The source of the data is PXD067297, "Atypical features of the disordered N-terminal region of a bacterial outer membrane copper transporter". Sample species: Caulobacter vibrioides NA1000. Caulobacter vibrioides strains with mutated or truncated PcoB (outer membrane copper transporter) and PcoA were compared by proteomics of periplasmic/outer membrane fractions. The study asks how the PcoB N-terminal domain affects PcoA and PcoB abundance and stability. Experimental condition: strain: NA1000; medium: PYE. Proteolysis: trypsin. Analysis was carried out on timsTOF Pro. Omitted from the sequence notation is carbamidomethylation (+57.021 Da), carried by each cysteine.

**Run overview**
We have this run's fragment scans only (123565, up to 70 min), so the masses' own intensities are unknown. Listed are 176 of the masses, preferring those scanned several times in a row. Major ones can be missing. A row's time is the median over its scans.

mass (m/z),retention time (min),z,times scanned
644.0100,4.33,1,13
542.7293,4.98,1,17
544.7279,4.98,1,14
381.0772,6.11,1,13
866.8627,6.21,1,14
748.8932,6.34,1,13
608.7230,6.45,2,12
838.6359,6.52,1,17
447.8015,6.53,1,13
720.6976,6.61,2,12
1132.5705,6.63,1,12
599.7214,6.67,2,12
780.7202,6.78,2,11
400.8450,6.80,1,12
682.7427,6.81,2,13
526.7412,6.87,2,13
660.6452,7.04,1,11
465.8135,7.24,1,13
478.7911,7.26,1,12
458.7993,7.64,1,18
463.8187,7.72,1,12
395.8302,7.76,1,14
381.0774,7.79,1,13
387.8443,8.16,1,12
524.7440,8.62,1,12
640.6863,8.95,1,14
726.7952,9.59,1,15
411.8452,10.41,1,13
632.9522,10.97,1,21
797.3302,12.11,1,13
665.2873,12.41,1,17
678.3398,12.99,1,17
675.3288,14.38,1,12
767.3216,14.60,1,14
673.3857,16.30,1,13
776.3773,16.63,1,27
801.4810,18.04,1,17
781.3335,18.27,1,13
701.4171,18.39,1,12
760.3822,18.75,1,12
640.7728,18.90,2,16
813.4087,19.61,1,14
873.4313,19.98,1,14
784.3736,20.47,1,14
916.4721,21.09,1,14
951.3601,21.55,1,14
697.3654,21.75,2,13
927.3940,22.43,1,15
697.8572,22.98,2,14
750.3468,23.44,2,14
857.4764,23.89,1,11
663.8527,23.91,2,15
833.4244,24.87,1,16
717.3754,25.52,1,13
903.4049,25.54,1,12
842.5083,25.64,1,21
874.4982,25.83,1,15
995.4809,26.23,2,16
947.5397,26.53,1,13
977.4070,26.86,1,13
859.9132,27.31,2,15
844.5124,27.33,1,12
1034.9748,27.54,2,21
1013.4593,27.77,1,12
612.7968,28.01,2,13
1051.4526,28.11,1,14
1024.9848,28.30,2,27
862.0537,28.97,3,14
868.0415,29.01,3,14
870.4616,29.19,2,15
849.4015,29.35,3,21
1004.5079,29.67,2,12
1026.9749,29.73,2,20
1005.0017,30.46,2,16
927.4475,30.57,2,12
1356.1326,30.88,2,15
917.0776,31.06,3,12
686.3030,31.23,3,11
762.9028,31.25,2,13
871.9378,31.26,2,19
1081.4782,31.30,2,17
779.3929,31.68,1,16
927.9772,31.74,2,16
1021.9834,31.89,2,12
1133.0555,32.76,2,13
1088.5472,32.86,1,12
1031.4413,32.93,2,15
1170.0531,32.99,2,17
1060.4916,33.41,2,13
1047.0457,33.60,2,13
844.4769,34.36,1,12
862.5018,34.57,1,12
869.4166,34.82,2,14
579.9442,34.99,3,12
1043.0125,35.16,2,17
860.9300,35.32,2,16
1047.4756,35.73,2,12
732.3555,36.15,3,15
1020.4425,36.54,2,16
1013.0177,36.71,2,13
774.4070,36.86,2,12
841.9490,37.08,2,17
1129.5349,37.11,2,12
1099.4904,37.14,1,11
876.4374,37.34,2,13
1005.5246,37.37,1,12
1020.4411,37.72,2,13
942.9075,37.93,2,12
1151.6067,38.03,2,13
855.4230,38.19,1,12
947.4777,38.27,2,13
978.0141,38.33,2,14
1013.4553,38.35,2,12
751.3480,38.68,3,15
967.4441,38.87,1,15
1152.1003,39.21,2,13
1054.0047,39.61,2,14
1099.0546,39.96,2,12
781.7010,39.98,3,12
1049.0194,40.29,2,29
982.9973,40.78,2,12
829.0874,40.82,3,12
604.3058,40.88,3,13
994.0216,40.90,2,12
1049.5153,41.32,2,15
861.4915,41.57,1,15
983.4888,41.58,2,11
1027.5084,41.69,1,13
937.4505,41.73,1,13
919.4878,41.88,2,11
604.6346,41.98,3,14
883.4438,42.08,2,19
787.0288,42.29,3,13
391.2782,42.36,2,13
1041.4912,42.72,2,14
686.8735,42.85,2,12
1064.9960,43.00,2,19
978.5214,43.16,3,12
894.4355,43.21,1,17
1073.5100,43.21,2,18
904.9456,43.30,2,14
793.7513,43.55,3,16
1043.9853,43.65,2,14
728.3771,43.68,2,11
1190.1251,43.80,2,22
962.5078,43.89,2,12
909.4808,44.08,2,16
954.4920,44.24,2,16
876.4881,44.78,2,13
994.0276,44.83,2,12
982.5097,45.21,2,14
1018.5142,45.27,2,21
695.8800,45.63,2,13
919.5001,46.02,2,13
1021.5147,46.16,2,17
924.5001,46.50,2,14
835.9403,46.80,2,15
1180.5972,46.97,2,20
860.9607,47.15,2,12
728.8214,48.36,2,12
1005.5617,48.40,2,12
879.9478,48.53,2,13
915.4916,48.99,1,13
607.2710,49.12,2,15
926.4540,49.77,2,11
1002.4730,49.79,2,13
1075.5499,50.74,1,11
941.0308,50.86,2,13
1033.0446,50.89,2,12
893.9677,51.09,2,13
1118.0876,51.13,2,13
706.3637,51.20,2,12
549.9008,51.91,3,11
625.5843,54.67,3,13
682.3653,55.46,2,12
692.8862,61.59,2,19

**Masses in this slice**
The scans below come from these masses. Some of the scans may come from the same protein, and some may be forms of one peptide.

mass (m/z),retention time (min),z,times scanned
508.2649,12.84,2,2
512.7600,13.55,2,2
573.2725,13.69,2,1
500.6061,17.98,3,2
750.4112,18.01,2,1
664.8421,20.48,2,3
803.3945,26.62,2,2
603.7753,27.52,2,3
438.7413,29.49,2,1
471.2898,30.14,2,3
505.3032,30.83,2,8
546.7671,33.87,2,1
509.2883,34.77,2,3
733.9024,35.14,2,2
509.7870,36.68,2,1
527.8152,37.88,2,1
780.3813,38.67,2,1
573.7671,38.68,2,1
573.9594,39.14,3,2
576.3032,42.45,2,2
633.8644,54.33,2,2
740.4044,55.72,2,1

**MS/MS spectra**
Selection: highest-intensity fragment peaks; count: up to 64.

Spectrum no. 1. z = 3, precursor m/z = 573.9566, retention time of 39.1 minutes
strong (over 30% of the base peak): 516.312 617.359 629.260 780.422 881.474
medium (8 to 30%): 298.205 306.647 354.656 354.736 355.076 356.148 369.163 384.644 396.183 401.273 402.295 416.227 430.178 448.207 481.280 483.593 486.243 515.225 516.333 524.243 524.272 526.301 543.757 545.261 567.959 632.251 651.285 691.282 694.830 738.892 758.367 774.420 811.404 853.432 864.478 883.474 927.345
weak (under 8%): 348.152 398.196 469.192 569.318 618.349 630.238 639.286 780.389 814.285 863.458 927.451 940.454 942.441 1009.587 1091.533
Best hit: DQDRNPLTYTDLIR (confidence 0.99)
Protein: Acyl-acyl carrier protein synthetase (CCNA_01807, A0A0H3C7G6)
Annotation:
  354.66 b6-H2O++
  515.23 b4
  516.31 y4
  567.96 precursor-H2O+++
  617.36 y5
  629.26 b5
  651.29 b11-H2O++
  738.89 y12++
  780.42 y6
  863.46 y7-H2O
  881.47 y7
  940.45 b8

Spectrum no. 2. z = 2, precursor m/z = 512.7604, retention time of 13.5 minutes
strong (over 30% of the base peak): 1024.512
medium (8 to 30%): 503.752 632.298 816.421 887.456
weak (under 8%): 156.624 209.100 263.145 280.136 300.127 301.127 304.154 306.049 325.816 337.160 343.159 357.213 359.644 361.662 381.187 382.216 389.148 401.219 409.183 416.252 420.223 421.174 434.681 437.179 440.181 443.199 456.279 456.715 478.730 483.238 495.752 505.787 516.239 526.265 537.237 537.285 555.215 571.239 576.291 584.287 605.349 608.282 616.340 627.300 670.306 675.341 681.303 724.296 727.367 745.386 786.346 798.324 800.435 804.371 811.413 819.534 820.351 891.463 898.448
Best hit: HAAEQAIER (confidence 0.99)
Protein: Thiol:disulfide interchange protein DsbD (CCNA_00217, A0A0H3C693)
Annotation:
  209.10 b2
  280.14 b3
  381.19 a4
  409.18 b4
  503.75 precursor-H2O++
  537.24 b5
  608.28 b6
  616.34 y5
  727.37 y6-H2O
  745.39 y6
  816.42 y7
  887.46 y8
  1024.51 precursor

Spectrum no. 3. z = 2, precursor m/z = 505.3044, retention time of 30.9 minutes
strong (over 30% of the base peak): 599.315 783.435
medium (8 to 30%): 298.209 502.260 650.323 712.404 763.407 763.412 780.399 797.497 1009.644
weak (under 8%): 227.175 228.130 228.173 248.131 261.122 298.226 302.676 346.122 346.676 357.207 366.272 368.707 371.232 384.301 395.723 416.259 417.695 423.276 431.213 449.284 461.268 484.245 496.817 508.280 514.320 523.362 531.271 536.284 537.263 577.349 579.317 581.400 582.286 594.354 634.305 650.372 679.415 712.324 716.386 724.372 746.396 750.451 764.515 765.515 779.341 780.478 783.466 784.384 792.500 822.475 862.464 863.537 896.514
Best hit: ILALPPETR (confidence 0.99)
Protein: Zn-dependent hydrolase, glyoxalase II family (CCNA_00483, A0A0H3C6Y7)
Annotation:
  227.18 b2
  298.21 b3
  484.25 y4-H2O
  502.26 y4
  582.29 y5-NH3
  599.32 y5
  712.40 y6
  783.44 y7
  896.51 y8

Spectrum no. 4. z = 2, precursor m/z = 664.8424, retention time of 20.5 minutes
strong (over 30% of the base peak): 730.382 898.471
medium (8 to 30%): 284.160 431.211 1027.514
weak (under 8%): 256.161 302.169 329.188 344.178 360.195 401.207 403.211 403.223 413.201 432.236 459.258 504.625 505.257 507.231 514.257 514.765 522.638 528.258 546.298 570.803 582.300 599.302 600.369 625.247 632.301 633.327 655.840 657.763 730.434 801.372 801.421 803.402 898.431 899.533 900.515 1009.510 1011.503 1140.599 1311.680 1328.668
Best hit: STIEPAPSSVGQR (confidence 0.99)
Protein: TetR-family transcriptional regulator (CCNA_01864, A0A0H3C8D2)
Annotation:
  284.16 b3-H2O
  302.17 b3
  344.18 internal TIE
  360.20 y3
  401.21 y8++
  413.20 b4-H2O
  431.21 b4
  505.26 y10-H2O++
  514.26 y10++
  528.26 b5
  546.30 y5
  570.80 y11++
  599.30 b6
  633.33 y6
  655.84 precursor-H2O++
  730.38 y7
  801.42 y8
  898.47 y9
  1009.51 y10-H2O
  1027.51 y10
  1140.60 y11
  1328.67 precursor

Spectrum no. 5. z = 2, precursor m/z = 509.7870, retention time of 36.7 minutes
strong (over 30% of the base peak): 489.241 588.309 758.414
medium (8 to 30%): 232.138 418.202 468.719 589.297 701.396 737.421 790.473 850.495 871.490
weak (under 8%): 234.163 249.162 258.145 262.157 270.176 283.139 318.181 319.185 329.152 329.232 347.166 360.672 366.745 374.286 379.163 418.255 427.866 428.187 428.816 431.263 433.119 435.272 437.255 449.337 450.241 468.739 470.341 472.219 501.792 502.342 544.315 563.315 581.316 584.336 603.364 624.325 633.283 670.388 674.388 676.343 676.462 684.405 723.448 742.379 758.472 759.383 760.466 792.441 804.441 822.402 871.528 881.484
Best hit: FLGLVAAN(deam)GR (confidence 0.99)
Protein: ATP synthase subunit delta (atpH, B8H5I3)
Annotation:
  232.14 y2
  318.18 b3
  347.17 y3
  418.20 y4
  431.26 b4
  472.22 y5-NH3
  489.24 y5
  588.31 y6
  701.40 y7
  758.41 y8
  871.49 y9

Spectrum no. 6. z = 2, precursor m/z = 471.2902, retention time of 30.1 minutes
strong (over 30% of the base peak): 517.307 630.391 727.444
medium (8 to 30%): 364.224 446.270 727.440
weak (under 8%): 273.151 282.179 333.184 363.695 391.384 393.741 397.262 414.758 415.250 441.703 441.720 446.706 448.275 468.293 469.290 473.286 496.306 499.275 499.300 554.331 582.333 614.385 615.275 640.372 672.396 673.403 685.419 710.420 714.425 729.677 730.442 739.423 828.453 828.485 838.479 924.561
Best hit: ITPIALTGR (confidence 0.99)
Protein: Zn-dependent hydrolase, glyoxalase II family (CCNA_00483, A0A0H3C6Y7)
Annotation:
  282.18 internal PIA
  333.18 y3
  364.22 y7++
  446.27 y4
  496.31 b5
  499.30 y5-H2O
  517.31 y5
  630.39 y6
  710.42 y7-NH3
  727.44 y7
  828.49 y8

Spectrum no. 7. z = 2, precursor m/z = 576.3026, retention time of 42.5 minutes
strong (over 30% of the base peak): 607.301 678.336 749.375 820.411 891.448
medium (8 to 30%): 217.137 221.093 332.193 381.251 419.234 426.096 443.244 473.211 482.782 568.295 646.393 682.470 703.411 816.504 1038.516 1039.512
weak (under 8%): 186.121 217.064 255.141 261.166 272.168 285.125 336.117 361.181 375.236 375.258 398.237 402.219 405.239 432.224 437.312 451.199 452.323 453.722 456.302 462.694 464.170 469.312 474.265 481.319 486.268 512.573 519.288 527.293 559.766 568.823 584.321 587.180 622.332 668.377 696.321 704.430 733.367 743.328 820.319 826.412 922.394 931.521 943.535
Best hit: LFAAAAGMFPR (confidence 0.99)
Protein: Acyl-acyl carrier protein synthetase (CCNA_01807, A0A0H3C7G6)
Annotation:
  255.14 y2-NH3
  272.17 y2
  332.19 b3
  419.23 y3
  474.27 b5
  527.29 b6-H2O
  584.32 b7-H2O
  607.30 y5
  678.34 y6
  733.37 b8
  749.38 y7
  820.41 y8
  891.45 y9
  1038.52 y10
  1039.51 y10 isotope

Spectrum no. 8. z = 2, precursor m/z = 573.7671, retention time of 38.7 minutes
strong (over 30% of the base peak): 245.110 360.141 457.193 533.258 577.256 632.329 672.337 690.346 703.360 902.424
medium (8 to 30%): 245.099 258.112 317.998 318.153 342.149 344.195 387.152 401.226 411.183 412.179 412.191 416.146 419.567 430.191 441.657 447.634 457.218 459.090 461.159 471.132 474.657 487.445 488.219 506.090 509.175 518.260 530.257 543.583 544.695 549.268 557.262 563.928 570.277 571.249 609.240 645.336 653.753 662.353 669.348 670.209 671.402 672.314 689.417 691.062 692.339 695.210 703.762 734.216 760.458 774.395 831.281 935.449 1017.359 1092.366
Best hit: TAADAFLPDPE (confidence 0.99)
Protein: Zn-dependent hydrolase, glyoxalase II family (CCNA_00483, A0A0H3C6Y7)
Annotation:
  245.11 y2
  360.14 y3
  412.18 b5-H2O
  430.19 b5
  457.19 y4
  549.27 a6
  570.28 y5
  577.26 b6
  662.35 a7
  672.34 b7-H2O
  690.35 b7
  902.42 b9

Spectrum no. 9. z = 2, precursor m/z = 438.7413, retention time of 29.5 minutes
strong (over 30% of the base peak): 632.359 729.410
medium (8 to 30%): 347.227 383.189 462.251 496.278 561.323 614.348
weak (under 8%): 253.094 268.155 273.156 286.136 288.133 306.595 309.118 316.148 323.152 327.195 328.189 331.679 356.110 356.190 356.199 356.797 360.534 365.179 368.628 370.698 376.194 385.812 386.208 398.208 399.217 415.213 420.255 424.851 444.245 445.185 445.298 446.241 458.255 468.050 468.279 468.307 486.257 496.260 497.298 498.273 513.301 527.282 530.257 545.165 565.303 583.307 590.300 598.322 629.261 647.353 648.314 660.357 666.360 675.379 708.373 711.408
Best hit: FPAVDLSK (confidence 0.99)
Protein: Zn-dependent hydrolase, glyoxalase II family (CCNA_00483, A0A0H3C6Y7)
Annotation:
  286.14 internal AVD
  316.15 internal DLS
  347.23 y3
  356.20 y7-H2O++
  383.19 internal PAVD
  415.21 internal VDLS
  444.25 y4-H2O
  462.25 y4
  530.26 b5
  561.32 y5
  583.31 internal PAVDLS
  614.35 y6-H2O
  632.36 y6
  711.41 y7-H2O
  729.41 y7

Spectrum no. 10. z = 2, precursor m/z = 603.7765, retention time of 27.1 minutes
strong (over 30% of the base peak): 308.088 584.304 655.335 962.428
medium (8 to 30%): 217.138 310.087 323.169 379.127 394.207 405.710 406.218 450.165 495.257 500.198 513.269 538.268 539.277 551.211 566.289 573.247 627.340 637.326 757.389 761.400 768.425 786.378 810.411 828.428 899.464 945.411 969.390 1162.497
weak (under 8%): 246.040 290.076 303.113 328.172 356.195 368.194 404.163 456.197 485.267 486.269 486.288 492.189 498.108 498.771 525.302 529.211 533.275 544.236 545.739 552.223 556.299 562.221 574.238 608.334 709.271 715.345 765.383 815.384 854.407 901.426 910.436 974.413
Best hit: IMPGVSATAACE (confidence 0.99)
Protein: Zn-dependent hydrolase, glyoxalase II family (CCNA_00483, A0A0H3C6Y7)
Annotation:
  217.14 a2
  290.08 y2-H2O
  303.11 internal AAC
  308.09 y2
  379.13 y3
  450.17 y4
  551.21 y5
  709.27 y7
  757.39 b8
  810.41 b9-H2O
  828.43 b9
  899.46 b10
  962.43 y10

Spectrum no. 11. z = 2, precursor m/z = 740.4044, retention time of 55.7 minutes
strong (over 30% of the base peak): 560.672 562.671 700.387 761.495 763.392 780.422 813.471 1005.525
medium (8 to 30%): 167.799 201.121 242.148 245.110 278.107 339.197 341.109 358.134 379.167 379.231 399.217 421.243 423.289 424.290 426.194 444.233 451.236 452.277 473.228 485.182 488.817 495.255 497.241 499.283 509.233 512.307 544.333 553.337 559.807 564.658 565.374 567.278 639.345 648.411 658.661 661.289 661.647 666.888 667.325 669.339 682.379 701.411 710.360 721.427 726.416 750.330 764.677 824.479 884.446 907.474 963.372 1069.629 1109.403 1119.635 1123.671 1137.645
Best hit: NGGEPVILPQLLTE (confidence 0.65) or another sequence or form (confidence 0.35)
Protein: Thiol:disulfide interchange protein DsbD (CCNA_00217, A0A0H3C693), if the peptide is right
Annotation:
  341.11 b4-NH3
  358.13 b4
  648.41 internal PVILPQ
  682.38 y6-H2O
  700.39 y6
  763.39 b8-NH3
  780.42 b8
  813.47 y7
  1005.53 b10

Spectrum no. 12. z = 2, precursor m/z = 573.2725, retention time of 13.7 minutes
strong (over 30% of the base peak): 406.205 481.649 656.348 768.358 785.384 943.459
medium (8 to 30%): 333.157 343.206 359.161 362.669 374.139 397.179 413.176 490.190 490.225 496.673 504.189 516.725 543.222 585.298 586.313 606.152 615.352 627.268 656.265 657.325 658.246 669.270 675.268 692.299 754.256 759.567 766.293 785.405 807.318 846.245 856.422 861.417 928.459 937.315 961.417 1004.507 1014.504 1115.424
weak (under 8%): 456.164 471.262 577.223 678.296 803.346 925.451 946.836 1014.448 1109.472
Best hit: MASAQ(deam)ANQPAR (confidence 0.85) or MASAQAN(deam)QPAR (confidence 0.10)
Same sequence; the site is what is uncertain.
Protein: Uncharacterized protein (CCNA_02295, A0A0H3C8Q2)
Annotation (best match):
  343.21 y3
  471.26 y4
  490.19 b5
  543.22 b6-H2O
  585.30 y5
  656.35 y6
  658.25 b7-NH3
  675.27 b7
  768.36 y7-NH3
  785.38 y7
  803.35 b8
  856.42 y8
  925.45 y9-H2O
  943.46 y9
  1014.50 y10

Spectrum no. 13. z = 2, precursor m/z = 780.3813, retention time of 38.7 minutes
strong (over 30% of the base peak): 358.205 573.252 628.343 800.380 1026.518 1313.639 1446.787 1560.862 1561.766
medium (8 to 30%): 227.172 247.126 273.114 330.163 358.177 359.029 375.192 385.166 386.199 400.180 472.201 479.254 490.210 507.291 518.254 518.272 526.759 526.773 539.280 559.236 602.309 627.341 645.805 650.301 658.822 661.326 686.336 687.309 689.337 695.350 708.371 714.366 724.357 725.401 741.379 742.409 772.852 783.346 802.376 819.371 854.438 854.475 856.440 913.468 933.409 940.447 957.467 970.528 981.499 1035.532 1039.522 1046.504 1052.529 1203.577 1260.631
Best hit: ASNIQLNDTIDQLD (confidence 0.99)
Protein: Zn-dependent hydrolase, glyoxalase II family (CCNA_00483, A0A0H3C6Y7)
Annotation:
  247.13 y2
  273.11 b3
  330.16 internal DTI
  358.21 a4
  375.19 y3
  386.20 b4
  472.20 y4-H2O
  490.21 y4
  627.34 b6
  686.34 y6-H2O
  687.31 y6-NH3
  724.36 b7-NH3
  741.38 b7
  819.37 y7
  933.41 y8
  940.45 b9-NH3
  957.47 b9
  1046.50 y9
  1052.53 b10-H2O
  1313.64 b12

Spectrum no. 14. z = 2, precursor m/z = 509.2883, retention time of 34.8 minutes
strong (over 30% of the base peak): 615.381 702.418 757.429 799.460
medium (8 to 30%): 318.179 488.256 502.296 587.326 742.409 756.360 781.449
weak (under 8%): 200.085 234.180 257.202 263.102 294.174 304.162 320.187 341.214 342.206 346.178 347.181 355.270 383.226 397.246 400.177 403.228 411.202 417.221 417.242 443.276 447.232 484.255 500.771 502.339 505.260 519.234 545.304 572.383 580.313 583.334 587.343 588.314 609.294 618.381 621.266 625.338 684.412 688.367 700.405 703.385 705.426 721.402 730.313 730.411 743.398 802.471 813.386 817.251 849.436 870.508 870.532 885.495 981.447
Relative to scan 5, the neutral mass is about 1.00 Da lighter. Shared peaks include that scan's b3. Shifted by that mass: scan 5's y3 to 346.18, y7 to 700.41, y8 to 757.43, y9 to 870.51.
Best hit: FLGLVAANGR (confidence 0.90)
Protein: ATP synthase subunit delta (atpH, B8H5I3)
Annotation:
  318.18 b3
  341.21 internal GLVA
  346.18 y3
  417.22 y4
  488.26 y5
  500.77 precursor-NH3++
  587.33 y6
  700.41 y7
  757.43 y8
  870.51 y9

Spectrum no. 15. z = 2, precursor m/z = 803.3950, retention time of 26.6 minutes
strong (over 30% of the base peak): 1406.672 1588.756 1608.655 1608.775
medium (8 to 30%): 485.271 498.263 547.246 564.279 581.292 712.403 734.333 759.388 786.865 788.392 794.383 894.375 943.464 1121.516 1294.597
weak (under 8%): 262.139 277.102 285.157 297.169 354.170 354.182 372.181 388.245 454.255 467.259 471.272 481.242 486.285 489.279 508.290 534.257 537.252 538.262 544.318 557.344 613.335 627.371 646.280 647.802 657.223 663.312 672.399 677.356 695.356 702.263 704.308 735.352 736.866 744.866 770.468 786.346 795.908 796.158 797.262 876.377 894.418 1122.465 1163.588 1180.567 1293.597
Best hit: QAIGQTICAQCLDK (confidence 0.90)
Protein: TetR-family transcriptional regulator (CCNA_01864, A0A0H3C8D2)
Annotation:
  262.14 y2
  481.24 b5-NH3
  498.26 b5
  646.28 y5-NH3
  663.31 y5
  712.40 b7
  794.38 precursor-H2O++
  876.38 y7-H2O
  894.38 y7
  943.46 b9
  1293.60 y11
  1406.67 y12

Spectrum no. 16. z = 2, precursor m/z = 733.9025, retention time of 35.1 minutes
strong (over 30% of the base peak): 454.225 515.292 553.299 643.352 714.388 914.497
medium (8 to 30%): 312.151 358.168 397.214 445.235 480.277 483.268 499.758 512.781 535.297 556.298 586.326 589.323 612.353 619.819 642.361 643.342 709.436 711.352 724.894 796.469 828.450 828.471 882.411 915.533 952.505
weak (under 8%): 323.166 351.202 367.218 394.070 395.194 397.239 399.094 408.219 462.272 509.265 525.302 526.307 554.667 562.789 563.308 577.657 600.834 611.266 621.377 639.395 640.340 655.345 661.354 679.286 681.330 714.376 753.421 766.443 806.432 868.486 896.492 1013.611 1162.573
Best hit: ADGPLVSLAGAPATAR (confidence 0.99)
Protein: Xanthine dehydrogenase accessory protein XdhC (CCNA_02700, A0A0H3C9S7)
Annotation:
  454.23 b5
  515.29 y5
  525.30 a6
  535.30 b6-H2O
  553.30 b6
  586.33 y6
  612.35 y13++
  640.34 b7
  643.35 y7
  714.39 y8
  724.89 precursor-H2O++
  753.42 b8
  806.43 b9-H2O
  896.49 y10-H2O
  914.50 y10
  952.51 b11

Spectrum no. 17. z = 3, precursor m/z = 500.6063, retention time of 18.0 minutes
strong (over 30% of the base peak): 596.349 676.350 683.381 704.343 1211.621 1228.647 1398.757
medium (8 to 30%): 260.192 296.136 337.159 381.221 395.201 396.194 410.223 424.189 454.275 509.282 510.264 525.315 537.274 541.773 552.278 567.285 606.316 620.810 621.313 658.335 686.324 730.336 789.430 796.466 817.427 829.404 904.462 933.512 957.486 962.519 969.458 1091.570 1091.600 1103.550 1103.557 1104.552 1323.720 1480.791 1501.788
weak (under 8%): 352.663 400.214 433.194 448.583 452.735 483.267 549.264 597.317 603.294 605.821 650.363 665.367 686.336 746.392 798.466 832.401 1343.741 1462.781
Best hit: TGLHTGHLSAAGHLK (confidence 0.99)
Protein: Zn-dependent hydrolase, glyoxalase II family (CCNA_00483, A0A0H3C6Y7)
Annotation:
  260.19 y2
  296.14 internal HTG
  337.16 internal AAGH
  395.20 internal GHLS
  400.21 b8-H2O++
  410.22 y12+++
  433.19 internal HTGH
  452.74 b9++
  454.28 y4
  510.26 b5
  525.32 y5
  552.28 b12++
  567.29 b6
  596.35 y6
  605.82 y12-H2O++
  606.32 y12-NH3++
  620.81 b13++
  621.31 b13++ isotope
  665.37 y7-H2O
  676.35 a7
  683.38 y7
  686.34 b7-H2O
  704.34 b7
  789.43 a8
  796.47 y8
  817.43 b8
  904.46 b9
  933.51 y9
  957.49 b10-H2O
  1091.60 y11
  1103.56 b12
  1211.62 y12-NH3
  1228.65 y12
  1323.72 y13-H2O
  1398.76 y14

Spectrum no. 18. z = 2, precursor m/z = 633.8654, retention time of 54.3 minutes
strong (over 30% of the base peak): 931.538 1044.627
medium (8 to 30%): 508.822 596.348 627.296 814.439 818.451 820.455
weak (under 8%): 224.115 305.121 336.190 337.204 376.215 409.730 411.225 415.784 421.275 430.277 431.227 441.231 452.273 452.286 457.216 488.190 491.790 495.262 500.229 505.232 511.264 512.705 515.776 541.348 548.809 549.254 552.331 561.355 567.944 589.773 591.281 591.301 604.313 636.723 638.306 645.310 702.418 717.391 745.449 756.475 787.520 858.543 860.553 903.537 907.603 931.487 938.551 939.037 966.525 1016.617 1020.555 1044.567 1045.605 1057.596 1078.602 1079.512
Best hit: ADAPRPPLLLFG (confidence 0.55) or another sequence or form (confidence 0.45)
Protein: Xanthine dehydrogenase accessory protein XdhC (CCNA_02700, A0A0H3C9S7), if the peptide is right
Annotation:
  336.19 y3
  409.73 b8++
  511.26 b5
  561.36 internal PRPPL
  591.28 b6-NH3
  596.35 b11++
  756.48 y7
  818.45 b8
  903.54 a9
  931.54 b9
  1044.63 b10

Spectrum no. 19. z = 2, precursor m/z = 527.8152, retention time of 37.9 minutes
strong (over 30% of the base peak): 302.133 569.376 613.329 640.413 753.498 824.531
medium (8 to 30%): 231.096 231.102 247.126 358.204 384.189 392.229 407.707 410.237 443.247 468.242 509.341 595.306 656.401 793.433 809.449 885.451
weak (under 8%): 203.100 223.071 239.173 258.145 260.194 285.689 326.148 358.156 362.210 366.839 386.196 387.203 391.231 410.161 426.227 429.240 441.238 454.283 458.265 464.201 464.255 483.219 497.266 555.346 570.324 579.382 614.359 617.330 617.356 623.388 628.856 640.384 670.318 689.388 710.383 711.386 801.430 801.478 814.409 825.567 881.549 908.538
Best hit: TEALAPLLAR (confidence 0.90)
Protein: ATP-dependent protease subunit (CCNA_02072, A0A0H3C846)
Annotation:
  203.10 a2
  231.10 b2
  302.13 b3
  468.24 b5-H2O
  569.38 y5
  623.39 y6-NH3
  640.41 y6
  753.50 y7
  824.53 y8

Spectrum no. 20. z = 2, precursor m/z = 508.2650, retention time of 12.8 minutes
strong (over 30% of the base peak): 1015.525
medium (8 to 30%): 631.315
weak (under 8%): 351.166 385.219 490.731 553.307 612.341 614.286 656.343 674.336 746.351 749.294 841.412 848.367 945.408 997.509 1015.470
Best hit: IRDPASSNR (confidence 0.90)
Protein: Uncharacterized protein (CCNA_02295, A0A0H3C8Q2)
Annotation:
  385.22 b3
  553.31 b5
  614.29 y6-NH3
  631.32 y6
  746.35 y7
  841.41 b8
  1015.53 precursor

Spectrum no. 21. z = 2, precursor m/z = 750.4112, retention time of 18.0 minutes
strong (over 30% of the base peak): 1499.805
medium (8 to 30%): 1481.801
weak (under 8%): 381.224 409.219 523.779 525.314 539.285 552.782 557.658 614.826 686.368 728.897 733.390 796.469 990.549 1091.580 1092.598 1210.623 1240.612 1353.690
The same neutral mass as scan 17, at another charge and at about the same time. Shared peaks include that scan's y5, y8 and y11.
Best hit: TGLHTGHLSAAGHLK (confidence 0.99)
Protein: Zn-dependent hydrolase, glyoxalase II family (CCNA_00483, A0A0H3C6Y7)
Annotation:
  381.22 a4
  409.22 b4
  523.78 b11++
  525.31 y5
  614.83 y12++
  796.47 y8
  990.55 y10
  1091.58 y11
  1210.62 y12-H2O
  1240.61 b13
  1353.69 b14
  1499.81 precursor

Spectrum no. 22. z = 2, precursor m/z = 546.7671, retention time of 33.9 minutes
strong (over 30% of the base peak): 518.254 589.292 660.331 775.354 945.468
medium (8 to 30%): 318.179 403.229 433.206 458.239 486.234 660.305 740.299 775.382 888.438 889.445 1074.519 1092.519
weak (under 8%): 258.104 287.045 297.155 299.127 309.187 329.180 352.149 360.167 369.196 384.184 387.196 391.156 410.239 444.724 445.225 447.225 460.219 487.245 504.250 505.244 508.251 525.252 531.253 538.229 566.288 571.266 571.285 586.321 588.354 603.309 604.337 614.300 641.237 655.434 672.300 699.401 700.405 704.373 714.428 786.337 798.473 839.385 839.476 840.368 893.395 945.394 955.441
Best hit: FGLDAADLDR (confidence 0.99)
Protein: ATP-dependent protease subunit (CCNA_02072, A0A0H3C846)
Annotation:
  318.18 b3
  403.23 y3
  433.21 b4
  444.72 y8++
  445.23 y8++ isotope
  486.23 b5-H2O
  504.25 b5
  518.25 y4
  571.29 y5-H2O
  589.29 y5
  660.33 y6
  672.30 b7-H2O
  775.35 y7
  888.44 y8
  945.47 y9
Likely interfering peptide: AMGHEDVVVLDGGLPK/3 at m/z 546.28, with y6 586.32, b6 641.24, y7 699.40, b7 740.30, y8 798.47

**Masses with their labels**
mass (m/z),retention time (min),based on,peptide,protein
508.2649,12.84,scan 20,IRDPASSNR,Uncharacterized protein (A0A0H3C8Q2)
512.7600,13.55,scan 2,HAAEQAIER,Thiol:disulfide interchange protein DsbD (A0A0H3C693)
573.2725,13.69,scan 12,MASAQ(deam)ANQPAR (site uncertain),Uncharacterized protein (A0A0H3C8Q2)
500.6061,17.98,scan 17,TGLHTGHLSAAGHLK,"Zn-dependent hydrolase, glyoxalase II family (A0A0H3C6Y7)"
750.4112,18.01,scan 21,TGLHTGHLSAAGHLK,"Zn-dependent hydrolase, glyoxalase II family (A0A0H3C6Y7)"
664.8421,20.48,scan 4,STIEPAPSSVGQR,TetR-family transcriptional regulator (A0A0H3C8D2)
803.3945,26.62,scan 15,QAIGQTICAQCLDK,TetR-family transcriptional regulator (A0A0H3C8D2)
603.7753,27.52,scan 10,IMPGVSATAACE,"Zn-dependent hydrolase, glyoxalase II family (A0A0H3C6Y7)"
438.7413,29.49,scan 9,FPAVDLSK,"Zn-dependent hydrolase, glyoxalase II family (A0A0H3C6Y7)"
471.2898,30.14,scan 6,ITPIALTGR,"Zn-dependent hydrolase, glyoxalase II family (A0A0H3C6Y7)"
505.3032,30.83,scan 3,ILALPPETR,"Zn-dependent hydrolase, glyoxalase II family (A0A0H3C6Y7)"
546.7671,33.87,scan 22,FGLDAADLDR,ATP-dependent protease subunit (A0A0H3C846)
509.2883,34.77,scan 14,FLGLVAANGR,atpH
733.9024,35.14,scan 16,ADGPLVSLAGAPATAR,Xanthine dehydrogenase accessory protein XdhC (A0A0H3C9S7)
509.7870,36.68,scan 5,FLGLVAAN(deam)GR,atpH
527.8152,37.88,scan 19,TEALAPLLAR,ATP-dependent protease subunit (A0A0H3C846)
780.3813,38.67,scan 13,ASNIQLNDTIDQLD,"Zn-dependent hydrolase, glyoxalase II family (A0A0H3C6Y7)"
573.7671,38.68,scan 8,TAADAFLPDPE,"Zn-dependent hydrolase, glyoxalase II family (A0A0H3C6Y7)"
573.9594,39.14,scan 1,DQDRNPLTYTDLIR,Acyl-acyl carrier protein synthetase (A0A0H3C7G6)
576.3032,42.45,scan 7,LFAAAAGMFPR,Acyl-acyl carrier protein synthetase (A0A0H3C7G6)
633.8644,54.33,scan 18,ADAPRPPLLLFG (uncertain),"Xanthine dehydrogenase accessory protein XdhC (A0A0H3C9S7), if the peptide is right"
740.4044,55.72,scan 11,NGGEPVILPQLLTE (uncertain),"Thiol:disulfide interchange protein DsbD (A0A0H3C693), if the peptide is right"

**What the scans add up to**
- Scans 1 and 7: 2 peptides of Acyl-acyl carrier protein synthetase (CCNA_01807, A0A0H3C7G6). These scans cover residues 34-47 and 155-165 of its 517 residues.
- Scans 3, 6, 8, 9, 10, 13, 17 and 21: 7 peptides of Zn-dependent hydrolase, glyoxalase II family (CCNA_00483, A0A0H3C6Y7). These scans cover residues 70-84, 137-145, 191-211, 219-232, 238-248 and 273-280 of its 281 residues.
- Scans 4 and 15: 2 peptides of TetR-family transcriptional regulator (CCNA_01864, A0A0H3C8D2). These scans cover residues 2-14 and 65-78 of its 207 residues.
- Scans 12 and 20: 2 peptides of Uncharacterized protein (CCNA_02295, A0A0H3C8Q2). These scans cover residues 53-63 and 70-78 of its 106 residues.
- Scans 19 and 22: 2 peptides of ATP-dependent protease subunit (CCNA_02072, A0A0H3C846). These scans cover residues 2-11 and 236-245 of its 279 residues.